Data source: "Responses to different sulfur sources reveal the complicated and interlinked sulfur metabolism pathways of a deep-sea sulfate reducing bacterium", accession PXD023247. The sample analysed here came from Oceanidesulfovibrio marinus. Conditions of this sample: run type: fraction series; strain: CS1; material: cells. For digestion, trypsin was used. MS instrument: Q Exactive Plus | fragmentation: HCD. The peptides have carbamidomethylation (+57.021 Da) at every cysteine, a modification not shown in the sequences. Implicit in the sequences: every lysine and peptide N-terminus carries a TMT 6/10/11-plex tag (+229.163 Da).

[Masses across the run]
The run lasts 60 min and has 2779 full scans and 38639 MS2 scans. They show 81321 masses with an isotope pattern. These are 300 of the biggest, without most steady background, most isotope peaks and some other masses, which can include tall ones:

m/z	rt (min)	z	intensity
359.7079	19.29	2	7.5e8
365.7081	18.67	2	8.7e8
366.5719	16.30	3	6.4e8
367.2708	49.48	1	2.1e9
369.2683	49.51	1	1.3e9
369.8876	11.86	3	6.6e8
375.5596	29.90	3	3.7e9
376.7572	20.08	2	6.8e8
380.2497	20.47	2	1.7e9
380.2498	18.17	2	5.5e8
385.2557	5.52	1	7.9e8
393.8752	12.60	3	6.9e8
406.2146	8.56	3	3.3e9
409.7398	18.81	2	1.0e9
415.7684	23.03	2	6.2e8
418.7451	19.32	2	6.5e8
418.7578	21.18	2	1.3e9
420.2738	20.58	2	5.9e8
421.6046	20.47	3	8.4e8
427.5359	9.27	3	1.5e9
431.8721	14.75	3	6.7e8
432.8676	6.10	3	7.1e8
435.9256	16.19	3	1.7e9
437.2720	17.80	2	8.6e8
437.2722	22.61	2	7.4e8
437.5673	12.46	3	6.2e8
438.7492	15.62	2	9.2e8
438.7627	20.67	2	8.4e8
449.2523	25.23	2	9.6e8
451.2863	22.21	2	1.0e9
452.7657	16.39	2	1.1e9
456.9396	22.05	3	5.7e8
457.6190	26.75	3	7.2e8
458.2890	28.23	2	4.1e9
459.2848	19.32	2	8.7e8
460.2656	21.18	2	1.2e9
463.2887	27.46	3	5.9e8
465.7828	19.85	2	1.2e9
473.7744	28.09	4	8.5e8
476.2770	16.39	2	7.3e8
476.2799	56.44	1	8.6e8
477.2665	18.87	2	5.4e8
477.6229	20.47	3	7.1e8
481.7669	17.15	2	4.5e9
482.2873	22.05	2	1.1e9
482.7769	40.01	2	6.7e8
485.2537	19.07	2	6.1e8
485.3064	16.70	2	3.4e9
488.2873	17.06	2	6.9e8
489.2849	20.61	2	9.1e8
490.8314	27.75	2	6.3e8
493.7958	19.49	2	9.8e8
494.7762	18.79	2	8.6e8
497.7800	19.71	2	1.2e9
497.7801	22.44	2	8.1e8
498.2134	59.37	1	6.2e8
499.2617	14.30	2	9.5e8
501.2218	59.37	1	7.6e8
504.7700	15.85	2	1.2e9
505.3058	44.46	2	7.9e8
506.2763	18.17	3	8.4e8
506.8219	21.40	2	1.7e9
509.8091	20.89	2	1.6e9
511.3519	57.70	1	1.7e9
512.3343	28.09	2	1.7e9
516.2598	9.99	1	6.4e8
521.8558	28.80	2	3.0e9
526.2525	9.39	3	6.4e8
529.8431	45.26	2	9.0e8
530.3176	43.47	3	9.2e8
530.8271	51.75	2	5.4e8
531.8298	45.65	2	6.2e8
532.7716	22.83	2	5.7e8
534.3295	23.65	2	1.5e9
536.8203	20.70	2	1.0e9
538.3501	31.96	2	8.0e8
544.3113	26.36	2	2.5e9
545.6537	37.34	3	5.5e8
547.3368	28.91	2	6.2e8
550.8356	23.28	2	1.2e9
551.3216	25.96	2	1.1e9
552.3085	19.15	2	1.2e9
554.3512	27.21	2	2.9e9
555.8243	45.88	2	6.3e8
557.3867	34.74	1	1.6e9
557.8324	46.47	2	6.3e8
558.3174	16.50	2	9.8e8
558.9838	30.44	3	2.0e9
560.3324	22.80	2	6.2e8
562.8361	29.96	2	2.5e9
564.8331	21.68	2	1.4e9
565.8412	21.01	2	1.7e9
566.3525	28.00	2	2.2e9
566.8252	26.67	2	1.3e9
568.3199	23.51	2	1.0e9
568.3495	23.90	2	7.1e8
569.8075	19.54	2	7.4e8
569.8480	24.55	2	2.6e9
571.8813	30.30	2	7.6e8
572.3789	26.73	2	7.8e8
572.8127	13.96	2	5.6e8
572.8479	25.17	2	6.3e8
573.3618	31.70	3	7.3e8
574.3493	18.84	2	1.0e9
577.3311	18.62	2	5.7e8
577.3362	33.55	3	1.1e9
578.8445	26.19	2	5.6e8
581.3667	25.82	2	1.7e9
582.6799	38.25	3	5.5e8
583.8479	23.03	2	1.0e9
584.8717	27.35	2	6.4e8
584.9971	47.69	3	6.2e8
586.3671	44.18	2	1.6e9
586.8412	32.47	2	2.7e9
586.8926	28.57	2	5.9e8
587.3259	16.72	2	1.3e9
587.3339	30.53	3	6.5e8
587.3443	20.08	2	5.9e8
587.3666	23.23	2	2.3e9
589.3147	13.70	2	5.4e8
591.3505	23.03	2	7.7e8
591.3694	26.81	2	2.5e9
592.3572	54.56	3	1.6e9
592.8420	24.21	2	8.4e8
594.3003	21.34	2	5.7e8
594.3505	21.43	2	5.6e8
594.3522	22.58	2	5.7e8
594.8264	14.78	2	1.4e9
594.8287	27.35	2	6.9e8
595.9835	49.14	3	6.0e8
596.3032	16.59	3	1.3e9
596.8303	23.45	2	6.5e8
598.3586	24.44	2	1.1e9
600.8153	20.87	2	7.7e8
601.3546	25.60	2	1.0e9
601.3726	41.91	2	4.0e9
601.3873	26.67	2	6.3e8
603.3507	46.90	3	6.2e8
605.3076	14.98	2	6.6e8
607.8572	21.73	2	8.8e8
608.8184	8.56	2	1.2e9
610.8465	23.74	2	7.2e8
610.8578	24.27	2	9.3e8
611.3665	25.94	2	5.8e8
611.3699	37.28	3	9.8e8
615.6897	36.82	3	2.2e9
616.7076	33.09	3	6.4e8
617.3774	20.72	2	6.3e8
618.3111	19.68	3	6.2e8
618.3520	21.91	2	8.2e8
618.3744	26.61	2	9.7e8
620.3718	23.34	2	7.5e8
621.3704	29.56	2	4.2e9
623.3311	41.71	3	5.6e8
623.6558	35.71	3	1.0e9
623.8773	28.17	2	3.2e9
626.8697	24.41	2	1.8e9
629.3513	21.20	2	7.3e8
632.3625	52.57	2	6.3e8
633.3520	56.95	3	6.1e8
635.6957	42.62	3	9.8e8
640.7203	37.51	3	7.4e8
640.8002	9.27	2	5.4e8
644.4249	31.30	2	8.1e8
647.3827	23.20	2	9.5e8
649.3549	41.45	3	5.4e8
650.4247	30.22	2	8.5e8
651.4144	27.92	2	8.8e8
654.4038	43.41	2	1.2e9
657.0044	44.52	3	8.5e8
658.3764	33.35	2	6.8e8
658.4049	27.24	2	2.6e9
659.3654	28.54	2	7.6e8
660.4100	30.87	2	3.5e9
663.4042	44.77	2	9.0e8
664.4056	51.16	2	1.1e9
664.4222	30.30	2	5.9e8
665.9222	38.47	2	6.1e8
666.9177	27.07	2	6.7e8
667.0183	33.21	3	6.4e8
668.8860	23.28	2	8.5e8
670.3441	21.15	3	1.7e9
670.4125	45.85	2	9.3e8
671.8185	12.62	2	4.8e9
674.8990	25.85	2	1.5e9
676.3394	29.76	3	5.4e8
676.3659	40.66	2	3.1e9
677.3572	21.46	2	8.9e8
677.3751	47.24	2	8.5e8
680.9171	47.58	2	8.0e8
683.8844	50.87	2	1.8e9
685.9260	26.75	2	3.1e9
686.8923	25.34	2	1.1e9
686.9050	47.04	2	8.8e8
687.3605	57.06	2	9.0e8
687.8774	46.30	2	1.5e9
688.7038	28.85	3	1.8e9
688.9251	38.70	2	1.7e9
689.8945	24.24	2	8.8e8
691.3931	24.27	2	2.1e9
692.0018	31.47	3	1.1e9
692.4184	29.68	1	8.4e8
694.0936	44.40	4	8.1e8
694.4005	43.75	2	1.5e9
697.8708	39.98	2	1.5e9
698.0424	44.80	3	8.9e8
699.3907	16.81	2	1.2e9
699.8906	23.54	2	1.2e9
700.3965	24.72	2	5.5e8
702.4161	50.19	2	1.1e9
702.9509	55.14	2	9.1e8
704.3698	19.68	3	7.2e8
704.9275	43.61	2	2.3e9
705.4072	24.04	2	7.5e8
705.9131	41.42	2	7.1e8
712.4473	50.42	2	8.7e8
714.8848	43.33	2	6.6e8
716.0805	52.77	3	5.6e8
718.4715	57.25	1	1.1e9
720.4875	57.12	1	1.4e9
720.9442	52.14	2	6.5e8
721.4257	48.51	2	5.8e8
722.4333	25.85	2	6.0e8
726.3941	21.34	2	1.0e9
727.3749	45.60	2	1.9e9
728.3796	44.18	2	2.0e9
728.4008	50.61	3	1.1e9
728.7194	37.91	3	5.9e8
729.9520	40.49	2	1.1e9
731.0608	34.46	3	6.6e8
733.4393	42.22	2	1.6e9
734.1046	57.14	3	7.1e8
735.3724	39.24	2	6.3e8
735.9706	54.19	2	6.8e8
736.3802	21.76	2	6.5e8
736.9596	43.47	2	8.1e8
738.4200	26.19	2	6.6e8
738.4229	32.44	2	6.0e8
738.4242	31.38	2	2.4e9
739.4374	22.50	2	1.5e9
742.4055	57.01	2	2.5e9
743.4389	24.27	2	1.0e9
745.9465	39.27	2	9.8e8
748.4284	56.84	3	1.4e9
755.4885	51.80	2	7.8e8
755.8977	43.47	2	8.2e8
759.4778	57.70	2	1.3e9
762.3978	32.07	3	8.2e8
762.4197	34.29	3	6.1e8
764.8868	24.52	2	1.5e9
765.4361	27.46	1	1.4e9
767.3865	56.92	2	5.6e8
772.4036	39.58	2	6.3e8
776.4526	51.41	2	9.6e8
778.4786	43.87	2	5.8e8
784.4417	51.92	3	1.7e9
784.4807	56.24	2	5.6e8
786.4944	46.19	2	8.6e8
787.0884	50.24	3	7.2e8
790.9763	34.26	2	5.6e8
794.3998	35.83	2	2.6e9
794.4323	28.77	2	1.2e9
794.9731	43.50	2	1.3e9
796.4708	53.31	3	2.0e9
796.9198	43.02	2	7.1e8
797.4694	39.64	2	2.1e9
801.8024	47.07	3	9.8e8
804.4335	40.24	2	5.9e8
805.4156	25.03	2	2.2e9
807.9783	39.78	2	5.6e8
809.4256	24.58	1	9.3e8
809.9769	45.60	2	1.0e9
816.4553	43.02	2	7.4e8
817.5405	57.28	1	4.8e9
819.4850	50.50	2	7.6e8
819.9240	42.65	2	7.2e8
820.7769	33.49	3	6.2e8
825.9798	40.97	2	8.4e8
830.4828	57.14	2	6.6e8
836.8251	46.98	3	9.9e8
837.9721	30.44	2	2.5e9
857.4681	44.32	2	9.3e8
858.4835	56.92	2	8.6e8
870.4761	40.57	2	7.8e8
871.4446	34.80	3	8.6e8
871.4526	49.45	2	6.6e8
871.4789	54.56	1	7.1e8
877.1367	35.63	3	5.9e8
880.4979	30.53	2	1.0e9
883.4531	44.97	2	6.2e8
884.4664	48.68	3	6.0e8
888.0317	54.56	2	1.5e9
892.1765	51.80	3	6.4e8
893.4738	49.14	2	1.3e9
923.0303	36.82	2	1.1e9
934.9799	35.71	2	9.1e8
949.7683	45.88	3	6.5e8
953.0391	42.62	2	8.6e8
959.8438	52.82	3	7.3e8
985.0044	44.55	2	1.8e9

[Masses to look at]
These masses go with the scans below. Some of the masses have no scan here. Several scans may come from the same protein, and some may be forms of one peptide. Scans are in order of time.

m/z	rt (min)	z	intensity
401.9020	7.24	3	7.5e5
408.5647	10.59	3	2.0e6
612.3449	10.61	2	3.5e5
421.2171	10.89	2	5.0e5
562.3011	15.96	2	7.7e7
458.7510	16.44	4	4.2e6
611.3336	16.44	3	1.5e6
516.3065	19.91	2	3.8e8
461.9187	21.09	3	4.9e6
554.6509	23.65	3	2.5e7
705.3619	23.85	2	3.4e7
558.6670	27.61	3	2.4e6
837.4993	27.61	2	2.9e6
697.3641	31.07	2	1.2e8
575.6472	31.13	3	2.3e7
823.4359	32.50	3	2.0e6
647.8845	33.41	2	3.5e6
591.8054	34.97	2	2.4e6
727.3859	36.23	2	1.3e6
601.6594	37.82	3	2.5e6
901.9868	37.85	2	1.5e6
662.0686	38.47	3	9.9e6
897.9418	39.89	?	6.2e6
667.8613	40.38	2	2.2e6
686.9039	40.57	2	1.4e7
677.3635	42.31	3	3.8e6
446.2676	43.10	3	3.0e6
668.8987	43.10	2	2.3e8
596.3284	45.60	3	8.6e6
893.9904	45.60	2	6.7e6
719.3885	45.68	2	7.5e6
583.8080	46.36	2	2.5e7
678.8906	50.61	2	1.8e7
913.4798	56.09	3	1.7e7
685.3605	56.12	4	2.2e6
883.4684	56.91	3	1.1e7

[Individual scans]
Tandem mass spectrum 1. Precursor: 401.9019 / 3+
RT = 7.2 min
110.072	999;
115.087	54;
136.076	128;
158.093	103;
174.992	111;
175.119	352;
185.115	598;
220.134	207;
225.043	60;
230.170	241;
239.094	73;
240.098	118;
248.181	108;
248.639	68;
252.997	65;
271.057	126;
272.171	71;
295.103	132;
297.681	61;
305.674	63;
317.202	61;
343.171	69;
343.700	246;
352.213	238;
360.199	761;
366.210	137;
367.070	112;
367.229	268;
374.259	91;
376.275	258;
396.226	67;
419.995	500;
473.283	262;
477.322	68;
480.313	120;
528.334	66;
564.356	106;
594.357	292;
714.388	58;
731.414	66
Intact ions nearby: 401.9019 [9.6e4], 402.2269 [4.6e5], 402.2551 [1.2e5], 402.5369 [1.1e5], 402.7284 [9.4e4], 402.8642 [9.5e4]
Proposed peptides:
  HINHIGGAR (prob. 99%)
Source protein: AAA family ATPase (DQK91_01660, A0A6P1ZLI4)
Peaks accounted for: 110.072 imm H, 158.093 y1-NH3+, 175.119 y1+, 230.170 tag ion, 297.681 b3++, 305.674 y6++, 343.171 y4-NH3+, 360.199 y4+, 366.210 b4++, 367.229 b1+, 396.226 p-NH3+++, 473.283 y5+, 480.313 b2+, 594.357 b3+, 714.388 b4-NH3+, 731.414 b4+

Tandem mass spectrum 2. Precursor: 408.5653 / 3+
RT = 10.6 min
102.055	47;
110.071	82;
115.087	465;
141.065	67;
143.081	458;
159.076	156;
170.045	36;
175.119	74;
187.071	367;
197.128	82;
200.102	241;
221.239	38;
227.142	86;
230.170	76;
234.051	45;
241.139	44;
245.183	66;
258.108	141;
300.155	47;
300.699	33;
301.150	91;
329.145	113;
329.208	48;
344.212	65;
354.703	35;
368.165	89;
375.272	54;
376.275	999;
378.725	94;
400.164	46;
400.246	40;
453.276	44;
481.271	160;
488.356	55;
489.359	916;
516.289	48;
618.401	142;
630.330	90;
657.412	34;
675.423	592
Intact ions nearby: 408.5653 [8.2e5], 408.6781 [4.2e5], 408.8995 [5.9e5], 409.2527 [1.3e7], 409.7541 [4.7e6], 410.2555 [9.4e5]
Proposed peptides:
  NHLNLNNR (prob. 90%)
Source protein: UDP-N-acetylmuramoyl-tripeptide--D-alanyl-D-alanine ligase (murF, A0ABX6NGI0)
Peaks accounted for: 110.071 imm H, 175.119 y1+, 230.170 tag ion, 241.139 b2++, 344.212 b1+, 354.703 b4++, 453.276 a2+, 481.271 b2+, 516.289 y4+, 630.330 y5+

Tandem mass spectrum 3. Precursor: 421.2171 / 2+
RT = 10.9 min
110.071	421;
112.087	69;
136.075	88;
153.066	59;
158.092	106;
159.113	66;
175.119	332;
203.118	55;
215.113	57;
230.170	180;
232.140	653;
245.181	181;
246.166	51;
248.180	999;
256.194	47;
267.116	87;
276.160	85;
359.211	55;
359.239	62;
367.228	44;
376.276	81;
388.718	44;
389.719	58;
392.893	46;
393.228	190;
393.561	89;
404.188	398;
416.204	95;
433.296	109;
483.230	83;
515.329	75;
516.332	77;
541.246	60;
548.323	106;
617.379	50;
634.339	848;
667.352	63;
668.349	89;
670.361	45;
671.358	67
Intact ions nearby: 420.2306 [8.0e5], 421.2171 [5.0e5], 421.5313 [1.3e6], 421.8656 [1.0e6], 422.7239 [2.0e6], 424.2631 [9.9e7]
Proposed peptides: no confident match

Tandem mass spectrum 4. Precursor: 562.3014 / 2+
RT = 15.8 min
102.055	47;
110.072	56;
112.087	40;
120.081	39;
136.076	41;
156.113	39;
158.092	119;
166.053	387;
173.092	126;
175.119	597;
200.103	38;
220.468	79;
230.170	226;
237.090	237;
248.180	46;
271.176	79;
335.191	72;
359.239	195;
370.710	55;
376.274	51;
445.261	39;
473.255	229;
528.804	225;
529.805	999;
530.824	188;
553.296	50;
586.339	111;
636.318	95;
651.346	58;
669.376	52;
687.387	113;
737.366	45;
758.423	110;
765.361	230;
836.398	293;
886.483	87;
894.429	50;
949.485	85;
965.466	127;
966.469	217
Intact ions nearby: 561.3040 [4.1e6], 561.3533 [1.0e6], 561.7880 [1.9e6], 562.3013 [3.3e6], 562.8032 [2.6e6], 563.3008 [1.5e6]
Proposed peptides:
  GGEYEAIR (prob. 98%)
Source protein: UDP-N-acetylmuramoyl-tripeptide--D-alanyl-D-alanine ligase (murF, A0ABX6NGI0)
Peaks accounted for: 102.055 imm E, 112.087 imm R-NH3, 136.076 imm Y, 158.092 y1-NH3+, 175.119 y1+, 230.170 tag ion, 271.176 y2-NH3+, 359.239 y3+, 445.261 a3+, 473.255 b3+, 553.296 p-H2O++, 636.318 b4+, 651.346 y5+, 737.366 a5+, 765.361 b5+, 836.398 b6+, 949.485 b7+

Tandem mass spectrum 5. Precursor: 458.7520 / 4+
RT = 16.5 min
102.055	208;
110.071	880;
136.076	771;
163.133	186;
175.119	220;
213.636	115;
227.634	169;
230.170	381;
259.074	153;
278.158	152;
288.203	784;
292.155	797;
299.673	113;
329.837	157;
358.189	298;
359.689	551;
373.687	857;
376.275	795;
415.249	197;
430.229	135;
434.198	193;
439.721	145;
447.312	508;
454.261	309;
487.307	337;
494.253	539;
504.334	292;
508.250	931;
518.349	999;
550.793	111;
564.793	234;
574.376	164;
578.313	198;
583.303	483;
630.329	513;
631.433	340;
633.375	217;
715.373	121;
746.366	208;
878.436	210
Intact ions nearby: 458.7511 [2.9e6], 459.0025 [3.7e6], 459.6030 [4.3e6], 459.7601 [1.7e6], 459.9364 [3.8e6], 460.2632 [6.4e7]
Proposed peptides:
  GGAYHYHLAEQK (prob. 99%)
Source protein: Menaquinone biosynthesis decarboxylase (E8L03_19460, A0ABX6NMV2)
Peaks accounted for: 102.055 imm E, 110.071 imm H, 136.076 imm Y, 230.170 tag ion, 358.189 b5++, 376.275 y1+, 415.249 b3+, 439.721 b6++, 487.307 y2-NH3+, 504.334 y2+, 508.250 b7++, 564.793 b8++, 578.313 b4+, 633.375 y3+, 715.373 b5+, 878.436 b6+

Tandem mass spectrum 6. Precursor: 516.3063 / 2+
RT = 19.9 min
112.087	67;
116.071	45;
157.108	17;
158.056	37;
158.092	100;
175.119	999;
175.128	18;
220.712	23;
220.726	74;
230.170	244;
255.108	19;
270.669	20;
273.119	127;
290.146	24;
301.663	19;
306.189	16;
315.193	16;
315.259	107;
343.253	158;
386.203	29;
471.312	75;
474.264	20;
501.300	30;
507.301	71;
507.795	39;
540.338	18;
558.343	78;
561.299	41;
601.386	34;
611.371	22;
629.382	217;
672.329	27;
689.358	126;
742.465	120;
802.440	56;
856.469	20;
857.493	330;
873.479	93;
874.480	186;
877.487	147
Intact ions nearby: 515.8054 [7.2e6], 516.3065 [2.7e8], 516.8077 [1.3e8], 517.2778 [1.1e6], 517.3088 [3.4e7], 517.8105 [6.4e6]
Proposed peptides:
  IQSAIDR (prob. 99%)
Source protein: RNA polymerase-binding transcription factor DksA (dksA, A0ABX6NFQ3)
Peaks accounted for: 112.087 imm R-NH3, 157.108 y1-H2O+, 158.092 y1-NH3+, 175.119 y1+, 230.170 tag ion, 273.119 y2-NH3+, 290.146 y2+, 315.259 a1+, 343.253 b1+, 386.203 y3-NH3+, 471.312 b2+, 474.264 y4+, 507.301 p-H2O++, 507.795 p-NH3++, 540.338 b3-H2O+, 558.343 b3+, 561.299 y5+, 601.386 a4+, 611.371 b4-H2O+, 629.382 b4+, 672.329 y6-NH3+, 689.358 y6+, 742.465 b5+, 857.493 b6+

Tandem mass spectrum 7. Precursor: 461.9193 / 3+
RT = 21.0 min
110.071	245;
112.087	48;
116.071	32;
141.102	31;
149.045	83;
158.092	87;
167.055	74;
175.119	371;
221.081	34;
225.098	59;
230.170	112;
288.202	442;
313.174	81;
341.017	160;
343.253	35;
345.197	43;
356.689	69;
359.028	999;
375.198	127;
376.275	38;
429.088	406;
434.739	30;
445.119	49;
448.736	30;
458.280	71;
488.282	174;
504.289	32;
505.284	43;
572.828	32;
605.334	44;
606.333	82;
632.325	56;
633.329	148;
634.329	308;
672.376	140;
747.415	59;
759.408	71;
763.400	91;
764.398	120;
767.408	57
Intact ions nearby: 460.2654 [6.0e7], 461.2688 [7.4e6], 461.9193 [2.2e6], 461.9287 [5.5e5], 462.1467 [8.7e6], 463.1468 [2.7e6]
Proposed peptides:
  DIVDSHLAER (prob. 99%)
Source protein: histidine kinase (DQK91_19315, A0A6P1ZBL6)
Peaks accounted for: 110.071 imm H, 112.087 imm R-NH3, 158.092 y1-NH3+, 175.119 y1+, 230.170 tag ion, 313.174 y5++, 345.197 b1+, 356.689 y6++, 375.198 y3+, 448.736 b6++, 458.280 b2+, 488.282 y4+, 505.284 b7++, 672.376 b4+, 759.408 b5+

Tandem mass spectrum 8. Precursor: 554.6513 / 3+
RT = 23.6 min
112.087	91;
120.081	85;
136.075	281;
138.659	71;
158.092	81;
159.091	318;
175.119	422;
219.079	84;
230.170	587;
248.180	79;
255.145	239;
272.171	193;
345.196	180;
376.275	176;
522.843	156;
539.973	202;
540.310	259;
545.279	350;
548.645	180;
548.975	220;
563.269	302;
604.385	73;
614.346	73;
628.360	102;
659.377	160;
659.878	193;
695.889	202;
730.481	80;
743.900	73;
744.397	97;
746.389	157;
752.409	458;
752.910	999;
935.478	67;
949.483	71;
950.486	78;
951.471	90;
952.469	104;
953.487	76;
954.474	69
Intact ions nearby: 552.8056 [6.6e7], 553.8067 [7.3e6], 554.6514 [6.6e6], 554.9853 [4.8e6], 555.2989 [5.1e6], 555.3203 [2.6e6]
Proposed peptides:
  DVTSNWTKPR (prob. 99%)
Source protein: DUF1634 domain-containing protein (E8L03_19750, A0ABX6NK10)
Peaks accounted for: 112.087 imm R-NH3, 158.092 y1-NH3+, 159.091 imm W, 175.119 y1+, 230.170 tag ion, 255.145 y2-NH3+, 272.171 y2+, 345.196 b1+, 548.645 p-H2O+++, 548.975 p-NH3+++, 659.377 y9++, 659.878 y9++ iso1, 695.889 b8++, 730.481 y4+, 746.389 b5+

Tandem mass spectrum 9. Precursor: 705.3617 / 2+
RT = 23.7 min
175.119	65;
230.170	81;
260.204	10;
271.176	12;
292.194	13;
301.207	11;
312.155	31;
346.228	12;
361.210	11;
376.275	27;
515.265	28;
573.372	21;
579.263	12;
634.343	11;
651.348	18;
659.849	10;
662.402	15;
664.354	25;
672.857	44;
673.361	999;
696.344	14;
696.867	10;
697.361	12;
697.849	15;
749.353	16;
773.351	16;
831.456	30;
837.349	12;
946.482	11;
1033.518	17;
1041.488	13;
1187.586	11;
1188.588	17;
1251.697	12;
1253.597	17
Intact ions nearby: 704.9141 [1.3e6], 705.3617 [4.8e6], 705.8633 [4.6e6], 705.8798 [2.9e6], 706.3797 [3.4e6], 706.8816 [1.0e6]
Proposed peptides:
  M(ox)SDEELATLR (prob. 90%)
Source protein: Alkylhydroperoxidase family enzyme, contains CxxC motif (DQK91_15660, A0A6P1ZDI2)
Peaks accounted for: 175.119 y1+, 230.170 tag ion, 271.176 y2-NH3+, 515.265 b3-CH4SO+, 573.372 y5+, 579.263 b3+, 673.361 p-CH4SO++, 773.351 b5-CH4SO+, 831.456 y7+, 837.349 b5+, 946.482 y8+, 1033.518 y9+

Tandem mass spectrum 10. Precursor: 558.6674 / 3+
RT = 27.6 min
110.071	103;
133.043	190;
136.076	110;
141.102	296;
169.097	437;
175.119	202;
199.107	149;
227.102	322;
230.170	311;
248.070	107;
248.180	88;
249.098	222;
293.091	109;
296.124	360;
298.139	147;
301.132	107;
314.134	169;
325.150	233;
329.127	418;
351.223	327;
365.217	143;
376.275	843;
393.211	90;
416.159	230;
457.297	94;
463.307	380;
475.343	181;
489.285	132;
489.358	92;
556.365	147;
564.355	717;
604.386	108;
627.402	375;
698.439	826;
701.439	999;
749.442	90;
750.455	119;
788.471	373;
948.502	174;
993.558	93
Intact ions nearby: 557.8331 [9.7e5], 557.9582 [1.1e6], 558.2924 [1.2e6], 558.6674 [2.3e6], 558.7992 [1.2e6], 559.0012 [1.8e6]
Proposed peptides:
  QVVAAPESVTSK (prob. 99%)
Source protein: Alkylhydroperoxidase family enzyme, contains CxxC motif (DQK91_15660, A0A6P1ZDI2)
Peaks accounted for: 230.170 tag ion, 296.124 int(PES-H2O), 298.139 int(APE), 314.134 int(PES), 376.275 y1+, 457.297 b2+, 463.307 y2+, 556.365 b3+, 564.355 y3+, 627.402 b4+, 698.439 b5+, 750.455 y5+, 993.558 b8-H2O+

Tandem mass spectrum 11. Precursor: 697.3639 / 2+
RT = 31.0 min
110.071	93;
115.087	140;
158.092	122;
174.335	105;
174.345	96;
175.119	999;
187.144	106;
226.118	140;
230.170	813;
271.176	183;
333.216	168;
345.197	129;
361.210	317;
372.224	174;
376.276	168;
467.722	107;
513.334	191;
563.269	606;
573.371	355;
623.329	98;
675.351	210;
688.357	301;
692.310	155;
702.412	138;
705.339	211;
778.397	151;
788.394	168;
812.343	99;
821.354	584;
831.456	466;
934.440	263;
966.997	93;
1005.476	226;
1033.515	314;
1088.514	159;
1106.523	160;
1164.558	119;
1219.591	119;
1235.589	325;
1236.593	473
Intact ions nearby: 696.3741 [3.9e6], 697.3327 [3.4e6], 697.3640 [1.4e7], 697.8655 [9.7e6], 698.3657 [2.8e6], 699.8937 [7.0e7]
Compared with scan 9, the neutral mass is about 16.00 Da lighter. Recurring here: that scan's y1+, y5+, y7+ and y9+. Shifted by that mass: scan 9's b3+ to 563.269, b5+ to 821.354.
Proposed peptides:
  MSDEELATLR (prob. 99%)
Source protein: Alkylhydroperoxidase family enzyme, contains CxxC motif (DQK91_15660, A0A6P1ZDI2)
Peaks accounted for: 158.092 y1-NH3+, 175.119 y1+, 230.170 tag ion, 271.176 y2-NH3+, 333.216 a1+, 361.210 b1+, 372.224 y3-NH3+, 563.269 b3+, 573.371 y5+, 688.357 p-H2O++, 692.310 b4+, 702.412 y6+, 821.354 b5+, 831.456 y7+, 934.440 b6+, 1005.476 b7+, 1033.515 y9+, 1088.514 b8-H2O+, 1106.523 b8+

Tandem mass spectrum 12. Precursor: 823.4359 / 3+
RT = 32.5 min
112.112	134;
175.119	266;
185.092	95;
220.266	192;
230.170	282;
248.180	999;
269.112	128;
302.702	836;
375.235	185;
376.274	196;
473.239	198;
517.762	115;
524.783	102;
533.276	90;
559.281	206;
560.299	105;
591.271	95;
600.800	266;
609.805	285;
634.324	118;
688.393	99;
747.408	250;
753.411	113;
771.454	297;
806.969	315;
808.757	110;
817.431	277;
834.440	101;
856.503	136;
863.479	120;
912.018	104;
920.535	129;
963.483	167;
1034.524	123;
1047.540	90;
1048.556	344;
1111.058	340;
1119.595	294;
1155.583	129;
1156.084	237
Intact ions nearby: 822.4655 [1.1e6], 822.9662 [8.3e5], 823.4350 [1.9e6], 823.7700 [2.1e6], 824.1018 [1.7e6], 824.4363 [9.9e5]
Proposed peptides:
  GIPEDIHGAQVFM(ox)EQHGK selected as M+1 (prob. 35%)
Source protein: Uncharacterized protein (E8L03_20200, A0ABX6NLI5), if the peptide is right
Peaks accounted for: 230.170 tag ion, 376.274 y1+, 524.783 b8++, 560.299 b9++, 747.408 b12++, 817.431 p-NH3+++, 1048.556 b8+, 1119.595 b9+

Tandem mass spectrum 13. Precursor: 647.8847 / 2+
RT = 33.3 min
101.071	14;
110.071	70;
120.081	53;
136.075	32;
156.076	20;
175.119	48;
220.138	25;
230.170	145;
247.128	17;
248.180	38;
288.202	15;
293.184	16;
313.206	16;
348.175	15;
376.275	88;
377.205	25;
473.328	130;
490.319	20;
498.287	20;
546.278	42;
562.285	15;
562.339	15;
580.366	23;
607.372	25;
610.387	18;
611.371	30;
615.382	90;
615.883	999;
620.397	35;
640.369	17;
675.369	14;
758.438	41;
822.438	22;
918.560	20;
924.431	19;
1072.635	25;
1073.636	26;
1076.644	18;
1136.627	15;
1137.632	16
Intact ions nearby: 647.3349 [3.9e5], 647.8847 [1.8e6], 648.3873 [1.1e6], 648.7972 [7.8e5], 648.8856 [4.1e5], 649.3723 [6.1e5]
Proposed peptides:
  M(ox)ANIFPK (prob. 99%)
Source protein: Menaquinone biosynthesis decarboxylase (E8L03_19460, A0ABX6NMV2)
Peaks accounted for: 120.081 imm F, 230.170 tag ion, 376.275 y1+, 377.205 b1+, 473.328 y2+, 498.287 b3-CH4SO+, 562.285 b3+, 611.371 b4-CH4SO+, 615.883 p-CH4SO++, 620.397 y3+, 675.369 b4+, 758.438 b5-CH4SO+, 822.438 b5+, 918.560 y6+

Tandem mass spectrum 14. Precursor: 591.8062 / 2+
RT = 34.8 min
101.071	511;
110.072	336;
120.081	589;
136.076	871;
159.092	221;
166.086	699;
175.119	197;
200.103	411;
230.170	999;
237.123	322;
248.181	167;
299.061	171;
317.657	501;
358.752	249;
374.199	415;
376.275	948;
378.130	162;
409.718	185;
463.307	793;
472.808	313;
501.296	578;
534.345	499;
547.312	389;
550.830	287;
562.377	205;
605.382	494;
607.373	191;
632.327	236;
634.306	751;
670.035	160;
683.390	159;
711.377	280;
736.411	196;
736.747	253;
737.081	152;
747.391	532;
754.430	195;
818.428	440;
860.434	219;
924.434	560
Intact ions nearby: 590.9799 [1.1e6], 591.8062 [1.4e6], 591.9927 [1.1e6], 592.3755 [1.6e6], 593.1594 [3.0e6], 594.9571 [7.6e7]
Proposed peptides:
  M(ox)EQLAQAF (prob. 99%)
Source protein: UDP-N-acetylmuramoyl-tripeptide--D-alanyl-D-alanine ligase (murF, A0ABX6NGI0)
Peaks accounted for: 101.071 imm Q, 120.081 imm F, 166.086 y1+, 230.170 tag ion, 237.123 y2+, 634.306 b3+, 683.390 b4-CH4SO+, 747.391 b4+, 754.430 b5-CH4SO+, 818.428 b5+

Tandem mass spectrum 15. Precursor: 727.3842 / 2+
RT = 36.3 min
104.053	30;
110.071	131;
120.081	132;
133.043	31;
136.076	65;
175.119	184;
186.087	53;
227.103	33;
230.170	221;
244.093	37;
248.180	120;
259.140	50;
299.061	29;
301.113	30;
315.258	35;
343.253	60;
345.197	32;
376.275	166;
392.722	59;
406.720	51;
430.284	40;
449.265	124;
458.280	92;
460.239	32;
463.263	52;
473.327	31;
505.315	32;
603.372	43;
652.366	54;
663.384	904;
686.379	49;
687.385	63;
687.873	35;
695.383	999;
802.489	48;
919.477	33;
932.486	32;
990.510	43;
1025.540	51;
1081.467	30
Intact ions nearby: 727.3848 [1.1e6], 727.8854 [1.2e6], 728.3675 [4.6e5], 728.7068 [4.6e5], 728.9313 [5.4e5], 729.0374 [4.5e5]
Proposed peptides:
  LDM(ox)ELLAM(ox)TR (prob. 90%)
Source protein: Alkylhydroperoxidase family enzyme, contains CxxC motif (DQK91_15660, A0A6P1ZDI2)
Peaks accounted for: 104.053 imm M, 175.119 y1+, 230.170 tag ion, 259.140 y2-NH3+, 315.258 a1+, 343.253 b1+, 430.284 a2+, 458.280 b2+, 695.383 p-CH4SO++, 932.486 y8-CH4SO+

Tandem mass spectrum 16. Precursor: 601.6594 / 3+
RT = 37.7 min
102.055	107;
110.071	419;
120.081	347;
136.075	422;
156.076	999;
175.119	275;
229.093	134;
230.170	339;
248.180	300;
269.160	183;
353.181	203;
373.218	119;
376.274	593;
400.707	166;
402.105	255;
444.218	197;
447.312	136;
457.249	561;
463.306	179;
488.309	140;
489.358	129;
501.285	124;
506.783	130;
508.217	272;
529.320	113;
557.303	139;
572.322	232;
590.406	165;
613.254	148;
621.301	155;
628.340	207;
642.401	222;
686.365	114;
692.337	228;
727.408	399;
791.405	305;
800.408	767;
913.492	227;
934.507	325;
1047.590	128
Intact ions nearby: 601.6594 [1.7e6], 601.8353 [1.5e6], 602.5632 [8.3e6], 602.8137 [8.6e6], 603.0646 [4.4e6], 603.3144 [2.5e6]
Proposed peptides:
  EAAAGGNLVVALGEM(ox)R (prob. 99%)
Source protein: UDP-N-acetylmuramoyl-tripeptide--D-alanyl-D-alanine ligase (murF, A0ABX6NGI0)
Peaks accounted for: 102.055 imm E, 175.119 y1+, 229.093 int(GGN), 230.170 tag ion, 444.218 y4-CH4SO+, 501.285 b3+, 508.217 y4+, 557.303 y5-CH4SO+, 572.322 b4+, 621.301 y5+, 628.340 y6-CH4SO+, 686.365 b6+, 692.337 y6+, 727.408 y7-CH4SO+, 791.405 y7+, 800.408 b7+, 913.492 b8+

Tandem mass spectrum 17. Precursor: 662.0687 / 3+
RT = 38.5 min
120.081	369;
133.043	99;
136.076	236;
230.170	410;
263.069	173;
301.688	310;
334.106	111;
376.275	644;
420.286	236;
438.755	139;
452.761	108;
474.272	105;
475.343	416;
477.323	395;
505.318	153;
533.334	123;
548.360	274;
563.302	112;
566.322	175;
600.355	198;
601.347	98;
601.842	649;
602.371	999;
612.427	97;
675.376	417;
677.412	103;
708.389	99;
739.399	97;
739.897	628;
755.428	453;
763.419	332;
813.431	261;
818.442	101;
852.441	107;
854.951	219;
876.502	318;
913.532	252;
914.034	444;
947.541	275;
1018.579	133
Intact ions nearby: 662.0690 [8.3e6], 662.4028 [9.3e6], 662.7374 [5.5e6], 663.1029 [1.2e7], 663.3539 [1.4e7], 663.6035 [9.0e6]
Proposed peptides:
  GVLLARPEELSDVK (prob. 90%)
Source protein: DNA repair protein RadC (radC, A0A6P1ZHC8)
Peaks accounted for: 230.170 tag ion, 376.275 y1+, 420.286 b6++, 475.343 y2+, 533.334 b8++, 612.427 b4+, 755.428 b12++
Probably co-isolated: IQEYLAAM(ox)DTPEK, 3+, precursor 661.69. Ions: 505.318 y2+, 600.355 b3+, 602.371 y3+, 763.419 b4+, 818.442 y5+, 876.502 b5+, 947.541 b6+, 1018.579 b7+

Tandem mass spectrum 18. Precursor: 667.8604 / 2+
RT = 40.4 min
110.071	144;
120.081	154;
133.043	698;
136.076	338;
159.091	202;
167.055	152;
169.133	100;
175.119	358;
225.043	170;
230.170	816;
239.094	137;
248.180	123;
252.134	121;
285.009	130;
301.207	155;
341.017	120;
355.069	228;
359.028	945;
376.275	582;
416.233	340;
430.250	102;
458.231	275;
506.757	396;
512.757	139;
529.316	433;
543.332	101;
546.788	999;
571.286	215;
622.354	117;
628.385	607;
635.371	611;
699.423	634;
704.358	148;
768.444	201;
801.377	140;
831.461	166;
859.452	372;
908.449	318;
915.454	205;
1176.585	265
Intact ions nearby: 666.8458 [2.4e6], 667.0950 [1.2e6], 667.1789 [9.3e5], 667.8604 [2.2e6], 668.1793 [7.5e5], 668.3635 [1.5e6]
Proposed peptides:
  AELLACLCR (prob. 90%)
Source protein: STAS domain-containing protein (DQK91_11020, A0A6P1ZJ07)
Peaks accounted for: 133.043 imm C(cam), 175.119 y1+, 230.170 tag ion, 301.207 b1+, 430.250 b2+, 543.332 b3+

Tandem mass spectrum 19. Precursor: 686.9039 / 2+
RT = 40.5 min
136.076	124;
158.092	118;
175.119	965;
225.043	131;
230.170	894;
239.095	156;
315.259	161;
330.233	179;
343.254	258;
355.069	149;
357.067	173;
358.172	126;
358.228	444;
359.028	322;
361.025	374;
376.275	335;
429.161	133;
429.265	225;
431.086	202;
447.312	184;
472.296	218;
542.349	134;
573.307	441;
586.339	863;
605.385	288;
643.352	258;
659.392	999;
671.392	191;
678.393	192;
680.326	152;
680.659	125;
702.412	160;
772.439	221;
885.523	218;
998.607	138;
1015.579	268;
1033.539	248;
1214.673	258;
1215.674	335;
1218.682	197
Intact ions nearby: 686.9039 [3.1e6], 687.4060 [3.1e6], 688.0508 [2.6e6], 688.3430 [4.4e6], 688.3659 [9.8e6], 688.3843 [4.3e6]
Proposed peptides:
  QALETILAER (prob. 99%)
Source protein: Fused response regulator/phosphatase (E8L03_07805, A0ABX6NE20)
Peaks accounted for: 158.092 y1-NH3+, 175.119 y1+, 230.170 tag ion, 330.233 a1+, 358.172 y3-NH3+, 358.228 b1+, 429.265 b2+, 542.349 b3+, 671.392 b4+, 678.393 p-NH3++, 702.412 y6+, 772.439 b5+, 885.523 b6+, 998.607 b7+, 1015.579 y9+

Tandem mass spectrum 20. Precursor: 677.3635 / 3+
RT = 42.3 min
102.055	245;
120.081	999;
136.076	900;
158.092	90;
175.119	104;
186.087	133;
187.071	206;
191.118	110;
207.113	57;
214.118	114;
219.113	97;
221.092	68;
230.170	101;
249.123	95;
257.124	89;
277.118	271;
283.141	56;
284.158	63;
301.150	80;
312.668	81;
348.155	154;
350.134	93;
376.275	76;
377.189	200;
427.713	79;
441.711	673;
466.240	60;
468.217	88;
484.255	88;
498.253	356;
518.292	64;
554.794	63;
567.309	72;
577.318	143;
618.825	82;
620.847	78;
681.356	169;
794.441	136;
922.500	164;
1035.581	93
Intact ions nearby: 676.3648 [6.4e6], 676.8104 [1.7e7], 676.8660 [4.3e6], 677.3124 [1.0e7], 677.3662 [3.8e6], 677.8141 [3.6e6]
Proposed peptides:
  AEHGEELLQLYEITR (prob. 99%)
Source protein: Uncharacterized protein (E8L03_20200, A0ABX6NLI5)
Peaks accounted for: 102.055 imm E, 136.076 imm Y, 158.092 y1-NH3+, 175.119 y1+, 187.071 int(GE), 230.170 tag ion, 284.158 b3++, 312.668 b4++, 377.189 b5++, 441.711 b6++, 498.253 b7++, 518.292 y4+, 554.794 b8++, 567.309 b3+, 618.825 b9++, 681.356 y5+, 794.441 y6+, 922.500 y7+, 1035.581 y8+

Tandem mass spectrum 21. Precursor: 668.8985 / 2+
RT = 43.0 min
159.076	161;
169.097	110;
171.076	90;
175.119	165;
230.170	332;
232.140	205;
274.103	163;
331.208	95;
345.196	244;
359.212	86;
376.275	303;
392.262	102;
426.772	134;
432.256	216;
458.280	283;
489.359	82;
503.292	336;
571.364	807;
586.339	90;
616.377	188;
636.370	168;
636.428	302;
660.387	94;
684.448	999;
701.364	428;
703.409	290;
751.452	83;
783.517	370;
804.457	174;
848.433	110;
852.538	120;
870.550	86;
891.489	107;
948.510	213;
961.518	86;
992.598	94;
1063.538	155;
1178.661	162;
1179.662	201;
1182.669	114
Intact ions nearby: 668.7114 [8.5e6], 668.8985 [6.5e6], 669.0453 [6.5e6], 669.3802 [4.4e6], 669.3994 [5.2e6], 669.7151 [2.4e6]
Proposed peptides:
  DLQDFIK (prob. 99%)
Source protein: Menaquinone biosynthesis decarboxylase (E8L03_19460, A0ABX6NMV2)
Peaks accounted for: 230.170 tag ion, 345.196 b1+, 376.275 y1+, 458.280 b2+, 489.359 y2+, 586.339 b3+, 636.428 y3+, 660.387 p-NH3++, 701.364 b4+, 751.452 y4+, 848.433 b5+, 961.518 b6+, 992.598 y6+
Probably co-isolated: EVLIVSADGSTSLATVGR, 3+, precursor 668.71. Ions: 175.119 y1+, 232.140 y2+, 331.208 y3+, 432.256 y4+, 503.292 y5+, 571.364 b3+, 616.377 y6+, 684.448 b4+, 703.409 y7+, 783.517 b5+, 804.457 y8+, 870.550 b6+, 891.489 y9+, 948.510 y10+, 1063.538 y11+

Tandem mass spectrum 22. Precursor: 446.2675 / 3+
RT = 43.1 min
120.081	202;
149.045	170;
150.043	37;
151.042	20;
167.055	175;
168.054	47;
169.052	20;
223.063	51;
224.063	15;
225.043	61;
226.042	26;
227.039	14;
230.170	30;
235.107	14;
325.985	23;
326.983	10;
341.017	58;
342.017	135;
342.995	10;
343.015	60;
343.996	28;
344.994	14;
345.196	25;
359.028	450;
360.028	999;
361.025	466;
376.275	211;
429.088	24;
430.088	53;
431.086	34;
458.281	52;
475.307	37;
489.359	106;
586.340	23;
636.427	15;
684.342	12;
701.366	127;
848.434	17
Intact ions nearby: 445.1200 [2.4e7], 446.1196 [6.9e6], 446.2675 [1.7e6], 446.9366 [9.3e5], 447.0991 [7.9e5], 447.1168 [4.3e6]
Same neutral mass as scan 21, in a different charge state and at about the same time. Recurring here: that scan's b1+, b2+, b3+, b4+, b5+, y1+, y2+ and y3+.
Proposed peptides:
  DLQDFIK (prob. 99%)
Source protein: Menaquinone biosynthesis decarboxylase (E8L03_19460, A0ABX6NMV2)
Peaks accounted for: 120.081 imm F, 230.170 tag ion, 345.196 b1+, 376.275 y1+, 458.281 b2+, 489.359 y2+, 586.340 b3+, 636.427 y3+, 684.342 b4-NH3+, 701.366 b4+, 848.434 b5+

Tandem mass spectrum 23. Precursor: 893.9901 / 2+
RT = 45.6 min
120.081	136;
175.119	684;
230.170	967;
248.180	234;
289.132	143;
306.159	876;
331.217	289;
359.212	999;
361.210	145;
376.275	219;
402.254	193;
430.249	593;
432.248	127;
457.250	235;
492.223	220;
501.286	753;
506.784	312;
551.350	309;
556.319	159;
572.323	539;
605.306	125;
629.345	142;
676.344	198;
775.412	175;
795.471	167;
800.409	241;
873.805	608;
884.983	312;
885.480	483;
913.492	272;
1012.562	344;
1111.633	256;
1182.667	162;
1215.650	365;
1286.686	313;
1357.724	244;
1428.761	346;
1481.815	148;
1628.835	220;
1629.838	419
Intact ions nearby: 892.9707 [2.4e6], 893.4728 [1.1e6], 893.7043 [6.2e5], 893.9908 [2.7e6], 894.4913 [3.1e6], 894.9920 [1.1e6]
Compared with scan 16, the neutral mass is about 15.99 Da lighter. Shared peaks include scan 16's b3+, b4+, b7+, b8+ and y1+. Shifted by that mass: that scan's y4+ to 492.223, y5+ to 605.306, y6+ to 676.344, y7+ to 775.412.
Proposed peptides:
  EAAAGGNLVVALGEMR (prob. 99%)
Source protein: UDP-N-acetylmuramoyl-tripeptide--D-alanyl-D-alanine ligase (murF, A0ABX6NGI0)
Peaks accounted for: 175.119 y1+, 230.170 tag ion, 289.132 y2-NH3+, 306.159 y2+, 331.217 a1+, 359.212 b1+, 402.254 a2+, 430.249 b2+, 492.223 y4+, 501.286 b3+, 572.323 b4+, 605.306 y5+, 629.345 b5+, 676.344 y6+, 775.412 y7+, 800.409 b7+, 884.983 p-H2O++, 885.480 p-NH3++, 913.492 b8+, 1012.562 b9+, 1111.633 b10+, 1182.667 b11+, 1215.650 y12+, 1286.686 y13+, 1357.724 y14+, 1428.761 y15+, 1481.815 b14+

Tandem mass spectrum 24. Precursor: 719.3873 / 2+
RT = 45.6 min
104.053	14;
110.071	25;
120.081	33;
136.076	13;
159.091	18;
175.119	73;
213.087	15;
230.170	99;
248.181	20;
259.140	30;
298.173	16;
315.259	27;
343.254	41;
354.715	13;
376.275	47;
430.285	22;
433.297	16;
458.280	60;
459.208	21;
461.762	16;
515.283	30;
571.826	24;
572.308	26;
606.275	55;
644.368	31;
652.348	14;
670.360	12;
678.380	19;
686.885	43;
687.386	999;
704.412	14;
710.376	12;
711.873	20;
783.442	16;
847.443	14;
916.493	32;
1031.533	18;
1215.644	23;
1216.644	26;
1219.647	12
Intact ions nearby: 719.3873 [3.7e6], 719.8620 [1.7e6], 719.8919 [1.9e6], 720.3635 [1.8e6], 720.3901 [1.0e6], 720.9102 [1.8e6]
Relative to scan 15, this peptide measures about 15.99 Da lighter. The peaks in common include that scan's b1+, b2+ and y1+.
Proposed peptides:
  LDM(ox)ELLAMTR (prob. 99%)
Source protein: Alkylhydroperoxidase family enzyme, contains CxxC motif (DQK91_15660, A0A6P1ZDI2)
Peaks accounted for: 104.053 imm M, 175.119 y1+, 230.170 tag ion, 259.140 y2-NH3+, 315.259 a1+, 343.254 b1+, 430.285 a2+, 458.280 b2+, 670.360 b4-CH4SO+, 687.386 y6-NH3+, 704.412 y6+, 710.376 p-H2O++, 783.442 b5-CH4SO+, 847.443 b5+, 916.493 y8-CH4SO+

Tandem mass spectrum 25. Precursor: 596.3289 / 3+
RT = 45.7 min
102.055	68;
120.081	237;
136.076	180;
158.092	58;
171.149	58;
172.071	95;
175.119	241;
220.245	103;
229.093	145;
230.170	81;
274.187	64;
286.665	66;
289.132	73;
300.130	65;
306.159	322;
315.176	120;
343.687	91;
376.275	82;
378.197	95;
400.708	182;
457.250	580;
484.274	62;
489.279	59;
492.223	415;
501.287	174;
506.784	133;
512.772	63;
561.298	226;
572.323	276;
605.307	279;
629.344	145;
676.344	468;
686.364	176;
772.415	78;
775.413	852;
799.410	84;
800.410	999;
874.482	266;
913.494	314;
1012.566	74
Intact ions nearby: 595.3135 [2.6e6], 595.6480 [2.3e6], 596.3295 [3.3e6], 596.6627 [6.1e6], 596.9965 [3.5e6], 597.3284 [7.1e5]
The same neutral mass as scan 23, in a different charge state and at about the same time. Shared peaks include scan 23's b8+, b9+, y1+, y2+, y4+, y5+, y6+ and y7+.
Proposed peptides:
  EAAAGGNLVVALGEMR (prob. 99%)
Source protein: UDP-N-acetylmuramoyl-tripeptide--D-alanyl-D-alanine ligase (murF, A0ABX6NGI0)
Peaks accounted for: 102.055 imm E, 158.092 y1-NH3+, 172.071 int(GN), 175.119 y1+, 229.093 int(GGN), 230.170 tag ion, 289.132 y2-NH3+, 300.130 int(AGGN), 306.159 y2+, 492.223 y4+, 501.287 b3+, 572.323 b4+, 605.307 y5+, 629.344 b5+, 676.344 y6+, 686.364 b6+, 772.415 a7+, 775.413 y7+, 800.410 b7+, 874.482 y8+, 913.494 b8+, 1012.566 b9+

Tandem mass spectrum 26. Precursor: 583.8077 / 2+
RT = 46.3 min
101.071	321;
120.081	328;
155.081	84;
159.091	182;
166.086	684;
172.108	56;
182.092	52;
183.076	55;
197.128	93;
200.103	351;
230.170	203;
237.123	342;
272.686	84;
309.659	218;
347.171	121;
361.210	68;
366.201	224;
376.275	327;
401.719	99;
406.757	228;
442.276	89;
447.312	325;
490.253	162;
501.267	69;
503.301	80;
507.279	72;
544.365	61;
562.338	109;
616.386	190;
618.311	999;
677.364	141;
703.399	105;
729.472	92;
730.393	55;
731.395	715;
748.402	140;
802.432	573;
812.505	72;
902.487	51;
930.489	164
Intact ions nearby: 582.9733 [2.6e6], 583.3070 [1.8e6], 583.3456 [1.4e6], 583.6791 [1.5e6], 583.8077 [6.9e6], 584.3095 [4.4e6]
Relative to scan 14, this peptide measures about 16.00 Da lighter. Shared peaks include that scan's y1+ and y2+. Shifted by that mass: that scan's b3+ to 618.311, b4+ to 731.395, b5+ to 802.432.
Proposed peptides:
  MEQLAQAF (prob. 99%)
Source protein: UDP-N-acetylmuramoyl-tripeptide--D-alanyl-D-alanine ligase (murF, A0ABX6NGI0)
Peaks accounted for: 101.071 imm Q, 120.081 imm F, 166.086 y1+, 172.108 int(AQ-CO), 200.103 int(AQ), 230.170 tag ion, 237.123 y2+, 347.171 y3-H2O+, 361.210 b1+, 490.253 b2+, 618.311 b3+, 677.364 y6+, 703.399 a4+, 731.395 b4+, 802.432 b5+, 930.489 b6+

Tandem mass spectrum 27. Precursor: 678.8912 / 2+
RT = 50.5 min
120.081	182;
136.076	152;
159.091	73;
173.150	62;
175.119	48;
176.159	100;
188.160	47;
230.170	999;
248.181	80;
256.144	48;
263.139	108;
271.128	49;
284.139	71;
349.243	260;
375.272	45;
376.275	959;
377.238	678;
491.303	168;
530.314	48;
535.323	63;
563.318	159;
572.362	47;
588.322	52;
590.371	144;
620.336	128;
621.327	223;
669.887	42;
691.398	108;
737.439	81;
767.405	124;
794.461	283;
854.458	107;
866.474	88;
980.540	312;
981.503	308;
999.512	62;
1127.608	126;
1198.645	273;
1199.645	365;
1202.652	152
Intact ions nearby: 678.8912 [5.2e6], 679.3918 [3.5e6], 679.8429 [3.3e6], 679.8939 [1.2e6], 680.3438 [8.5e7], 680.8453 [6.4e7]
Proposed peptides:
  FWGFVDK (prob. 99%)
Source protein: Signal peptidase I (lepB, A0A6P1ZBX4)
Peaks accounted for: 120.081 imm F, 159.091 imm W, 230.170 tag ion, 349.243 a1+, 376.275 y1+, 377.238 b1+, 491.303 y2+, 535.323 a2+, 563.318 b2+, 572.362 y3-H2O+, 590.371 y3+, 620.336 b3+, 669.887 p-H2O++, 737.439 y4+, 767.405 b4+, 794.461 y5+, 866.474 b5+, 980.540 y6+, 981.503 b6+

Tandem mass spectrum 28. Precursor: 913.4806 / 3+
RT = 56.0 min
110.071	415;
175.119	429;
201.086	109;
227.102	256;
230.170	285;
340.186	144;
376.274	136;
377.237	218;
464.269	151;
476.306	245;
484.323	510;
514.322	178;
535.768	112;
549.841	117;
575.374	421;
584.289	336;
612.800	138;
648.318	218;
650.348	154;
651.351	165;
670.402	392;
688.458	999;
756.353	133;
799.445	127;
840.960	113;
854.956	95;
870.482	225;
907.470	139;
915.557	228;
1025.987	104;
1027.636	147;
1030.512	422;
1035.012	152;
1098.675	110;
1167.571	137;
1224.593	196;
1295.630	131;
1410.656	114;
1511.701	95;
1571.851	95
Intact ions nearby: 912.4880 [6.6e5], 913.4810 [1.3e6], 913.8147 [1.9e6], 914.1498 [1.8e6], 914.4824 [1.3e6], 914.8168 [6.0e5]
Proposed peptides:
  FVVLPEIAETDAGHCAEWPLVR (prob. 99%)
Source protein: Histidine phosphatase family protein (DQK91_05450, A0A6P1ZLT9)
Peaks accounted for: 110.071 imm H, 175.119 y1+, 201.086 int(AE), 227.102 int(PE), 230.170 tag ion, 340.186 int(LPE), 377.237 b1+, 476.306 b2+, 484.323 y4+, 575.374 b3+, 584.289 y9++, 612.800 y10++, 648.318 y11++, 670.402 y5+, 688.458 b4+, 756.353 y13++, 799.445 y6+, 854.956 b14++, 870.482 y7+, 907.470 p-H2O+++, 1025.987 y18++, 1027.636 b7+, 1030.512 y8+, 1035.012 b17++, 1098.675 b8+, 1167.571 y9+, 1224.593 y10+, 1295.630 y11+, 1410.656 y12+, 1511.701 y13+, 1571.851 b13+

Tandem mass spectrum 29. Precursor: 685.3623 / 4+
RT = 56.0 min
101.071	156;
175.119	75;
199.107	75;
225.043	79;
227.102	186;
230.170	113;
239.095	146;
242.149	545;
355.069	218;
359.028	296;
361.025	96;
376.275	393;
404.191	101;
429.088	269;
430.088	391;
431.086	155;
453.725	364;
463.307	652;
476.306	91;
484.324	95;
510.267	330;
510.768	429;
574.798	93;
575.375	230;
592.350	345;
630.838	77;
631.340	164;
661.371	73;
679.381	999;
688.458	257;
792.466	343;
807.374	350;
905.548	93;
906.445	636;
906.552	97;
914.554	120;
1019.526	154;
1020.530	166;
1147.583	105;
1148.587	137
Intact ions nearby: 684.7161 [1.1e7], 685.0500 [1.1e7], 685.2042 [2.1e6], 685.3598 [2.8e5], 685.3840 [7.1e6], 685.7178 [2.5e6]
Same neutral mass as scan 28, at another charge and at about the same time. Shared peaks include scan 28's b2+, b3+, b4+, y1+ and y4+.
Proposed peptides:
  FVVLPEIAETDAGHCAEWPLVR (prob. 90%)
Source protein: Histidine phosphatase family protein (DQK91_05450, A0A6P1ZLT9)
Peaks accounted for: 175.119 y1+, 230.170 tag ion, 476.306 b2+, 484.324 y4+, 575.375 b3+, 688.458 b4+, 914.554 b6+
Probably co-isolated: M(ox)SDLDVLQLISESK, 3+, precursor 684.72. Ions: 376.275 y1+, 463.307 y2+, 592.350 y3+, 679.381 y4+, 792.466 y5+, 807.374 b5+, 905.548 y6+, 906.445 b6+, 1019.526 b7+, 1147.583 b8+

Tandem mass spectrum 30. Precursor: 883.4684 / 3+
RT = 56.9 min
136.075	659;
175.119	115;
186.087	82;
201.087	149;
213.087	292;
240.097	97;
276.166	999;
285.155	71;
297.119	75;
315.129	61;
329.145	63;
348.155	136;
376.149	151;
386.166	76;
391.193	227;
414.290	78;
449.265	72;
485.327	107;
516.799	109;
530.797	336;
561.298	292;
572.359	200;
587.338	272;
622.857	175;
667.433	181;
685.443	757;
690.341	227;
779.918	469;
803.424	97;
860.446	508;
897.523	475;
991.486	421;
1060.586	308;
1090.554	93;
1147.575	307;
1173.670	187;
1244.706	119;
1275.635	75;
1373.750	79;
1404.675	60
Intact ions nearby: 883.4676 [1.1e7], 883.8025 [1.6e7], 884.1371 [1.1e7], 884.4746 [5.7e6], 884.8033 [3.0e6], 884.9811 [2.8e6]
Proposed peptides:
  AIASLPDYLAEQGVMGIEGIDTR (prob. 99%)
Source protein: Carbamoyl phosphate synthase small chain (carA, A0ABX6NJC2)
Peaks accounted for: 136.075 imm Y, 175.119 y1+, 186.087 int(QG), 201.087 int(AE), 213.087 int(PD), 276.166 y2+, 285.155 int(QGV), 297.119 int(EQG-H2O), 315.129 int(EQG), 329.145 int(AEQ), 376.149 int(PDY), 386.166 int(AEQG), 391.193 y3+, 414.290 b2+, 485.327 b3+, 561.298 y5+, 572.359 b4+, 667.433 b5-H2O+, 685.443 b5+, 690.341 y6+, 803.424 y7+, 860.446 y8+, 897.523 b7+, 991.486 y9+, 1060.586 b8+, 1090.554 y10+, 1147.575 y11+, 1173.670 b9+, 1244.706 b10+, 1275.635 y12+, 1373.750 b11+, 1404.675 y13+

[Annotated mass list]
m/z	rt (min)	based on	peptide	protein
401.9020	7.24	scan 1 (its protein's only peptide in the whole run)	HINHIGGAR	AAA family ATPase (A0A6P1ZLI4) (rests on one peptide)
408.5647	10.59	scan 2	NHLNLNNR	murF
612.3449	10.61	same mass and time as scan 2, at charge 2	NHLNLNNR	murF
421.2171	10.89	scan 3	unlabelled	-
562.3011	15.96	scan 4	GGEYEAIR	murF
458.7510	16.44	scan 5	GGAYHYHLAEQK	Menaquinone biosynthesis decarboxylase (A0ABX6NMV2)
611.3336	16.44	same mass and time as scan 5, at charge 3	GGAYHYHLAEQK	Menaquinone biosynthesis decarboxylase (A0ABX6NMV2)
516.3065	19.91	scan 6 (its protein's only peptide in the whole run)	IQSAIDR	dksA (rests on one peptide)
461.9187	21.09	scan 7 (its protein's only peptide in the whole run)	DIVDSHLAER	histidine kinase (A0A6P1ZBL6) (rests on one peptide)
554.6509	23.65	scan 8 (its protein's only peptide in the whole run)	DVTSNWTKPR	DUF1634 domain-containing protein (A0ABX6NK10) (rests on one peptide)
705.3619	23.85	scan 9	M(ox)SDEELATLR	Alkylhydroperoxidase family enzyme, contains CxxC motif (A0A6P1ZDI2)
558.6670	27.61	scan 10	QVVAAPESVTSK	Alkylhydroperoxidase family enzyme, contains CxxC motif (A0A6P1ZDI2)
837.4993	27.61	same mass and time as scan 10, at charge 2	QVVAAPESVTSK	Alkylhydroperoxidase family enzyme, contains CxxC motif (A0A6P1ZDI2)
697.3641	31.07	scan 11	MSDEELATLR	Alkylhydroperoxidase family enzyme, contains CxxC motif (A0A6P1ZDI2)
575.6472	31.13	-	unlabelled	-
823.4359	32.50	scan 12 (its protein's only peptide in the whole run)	GIPEDIHGAQVFM(ox)EQHGK selected as M+1 (only a guess)	Uncharacterized protein (A0ABX6NLI5), if the peptide is right (rests on one peptide)
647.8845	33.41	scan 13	M(ox)ANIFPK	Menaquinone biosynthesis decarboxylase (A0ABX6NMV2)
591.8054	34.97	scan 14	M(ox)EQLAQAF	murF
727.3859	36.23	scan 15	LDM(ox)ELLAM(ox)TR	Alkylhydroperoxidase family enzyme, contains CxxC motif (A0A6P1ZDI2)
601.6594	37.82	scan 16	EAAAGGNLVVALGEM(ox)R	murF
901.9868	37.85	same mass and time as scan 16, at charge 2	EAAAGGNLVVALGEM(ox)R	murF
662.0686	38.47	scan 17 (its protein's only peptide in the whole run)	GVLLARPEELSDVK	radC (rests on one peptide)
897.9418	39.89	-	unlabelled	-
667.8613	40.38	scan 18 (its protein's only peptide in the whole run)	AELLACLCR	STAS domain-containing protein (A0A6P1ZJ07) (rests on one peptide)
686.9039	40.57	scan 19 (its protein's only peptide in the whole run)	QALETILAER	Fused response regulator/phosphatase (A0ABX6NE20) (rests on one peptide)
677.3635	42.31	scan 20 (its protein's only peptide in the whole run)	AEHGEELLQLYEITR	Uncharacterized protein (A0ABX6NLI5) (rests on one peptide)
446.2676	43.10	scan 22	DLQDFIK	Menaquinone biosynthesis decarboxylase (A0ABX6NMV2)
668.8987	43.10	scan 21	DLQDFIK	Menaquinone biosynthesis decarboxylase (A0ABX6NMV2)
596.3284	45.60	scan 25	EAAAGGNLVVALGEMR	murF
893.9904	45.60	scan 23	EAAAGGNLVVALGEMR	murF
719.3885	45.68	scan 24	LDM(ox)ELLAMTR	Alkylhydroperoxidase family enzyme, contains CxxC motif (A0A6P1ZDI2)
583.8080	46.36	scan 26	MEQLAQAF	murF
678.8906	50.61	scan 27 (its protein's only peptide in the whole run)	FWGFVDK	lepB (rests on one peptide)
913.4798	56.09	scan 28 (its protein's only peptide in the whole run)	FVVLPEIAETDAGHCAEWPLVR	Histidine phosphatase family protein (A0A6P1ZLT9) (rests on one peptide)
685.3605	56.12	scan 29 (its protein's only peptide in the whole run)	FVVLPEIAETDAGHCAEWPLVR	Histidine phosphatase family protein (A0A6P1ZLT9) (rests on one peptide)
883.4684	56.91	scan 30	AIASLPDYLAEQGVMGIEGIDTR	carA

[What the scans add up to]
- Scans 2, 4, 14, 16, 23, 25 and 26: 4 peptides of UDP-N-acetylmuramoyl-tripeptide--D-alanyl-D-alanine ligase (murF, A0ABX6NGI0). These scans cover residues 139-146, 366-381, 410-417 and 465-472 of its 478 residues.
- Scans 5, 13, 21 and 22: 3 peptides of Menaquinone biosynthesis decarboxylase (E8L03_19460, A0ABX6NMV2). These scans cover residues 5-11, 111-117 and 192-203 of its 495 residues.
- Scans 9, 10, 11, 15 and 24: 3 peptides of Alkylhydroperoxidase family enzyme, contains CxxC motif (DQK91_15660, A0A6P1ZDI2). These scans cover residues 58-67, 93-102 and 123-134 of its 176 residues.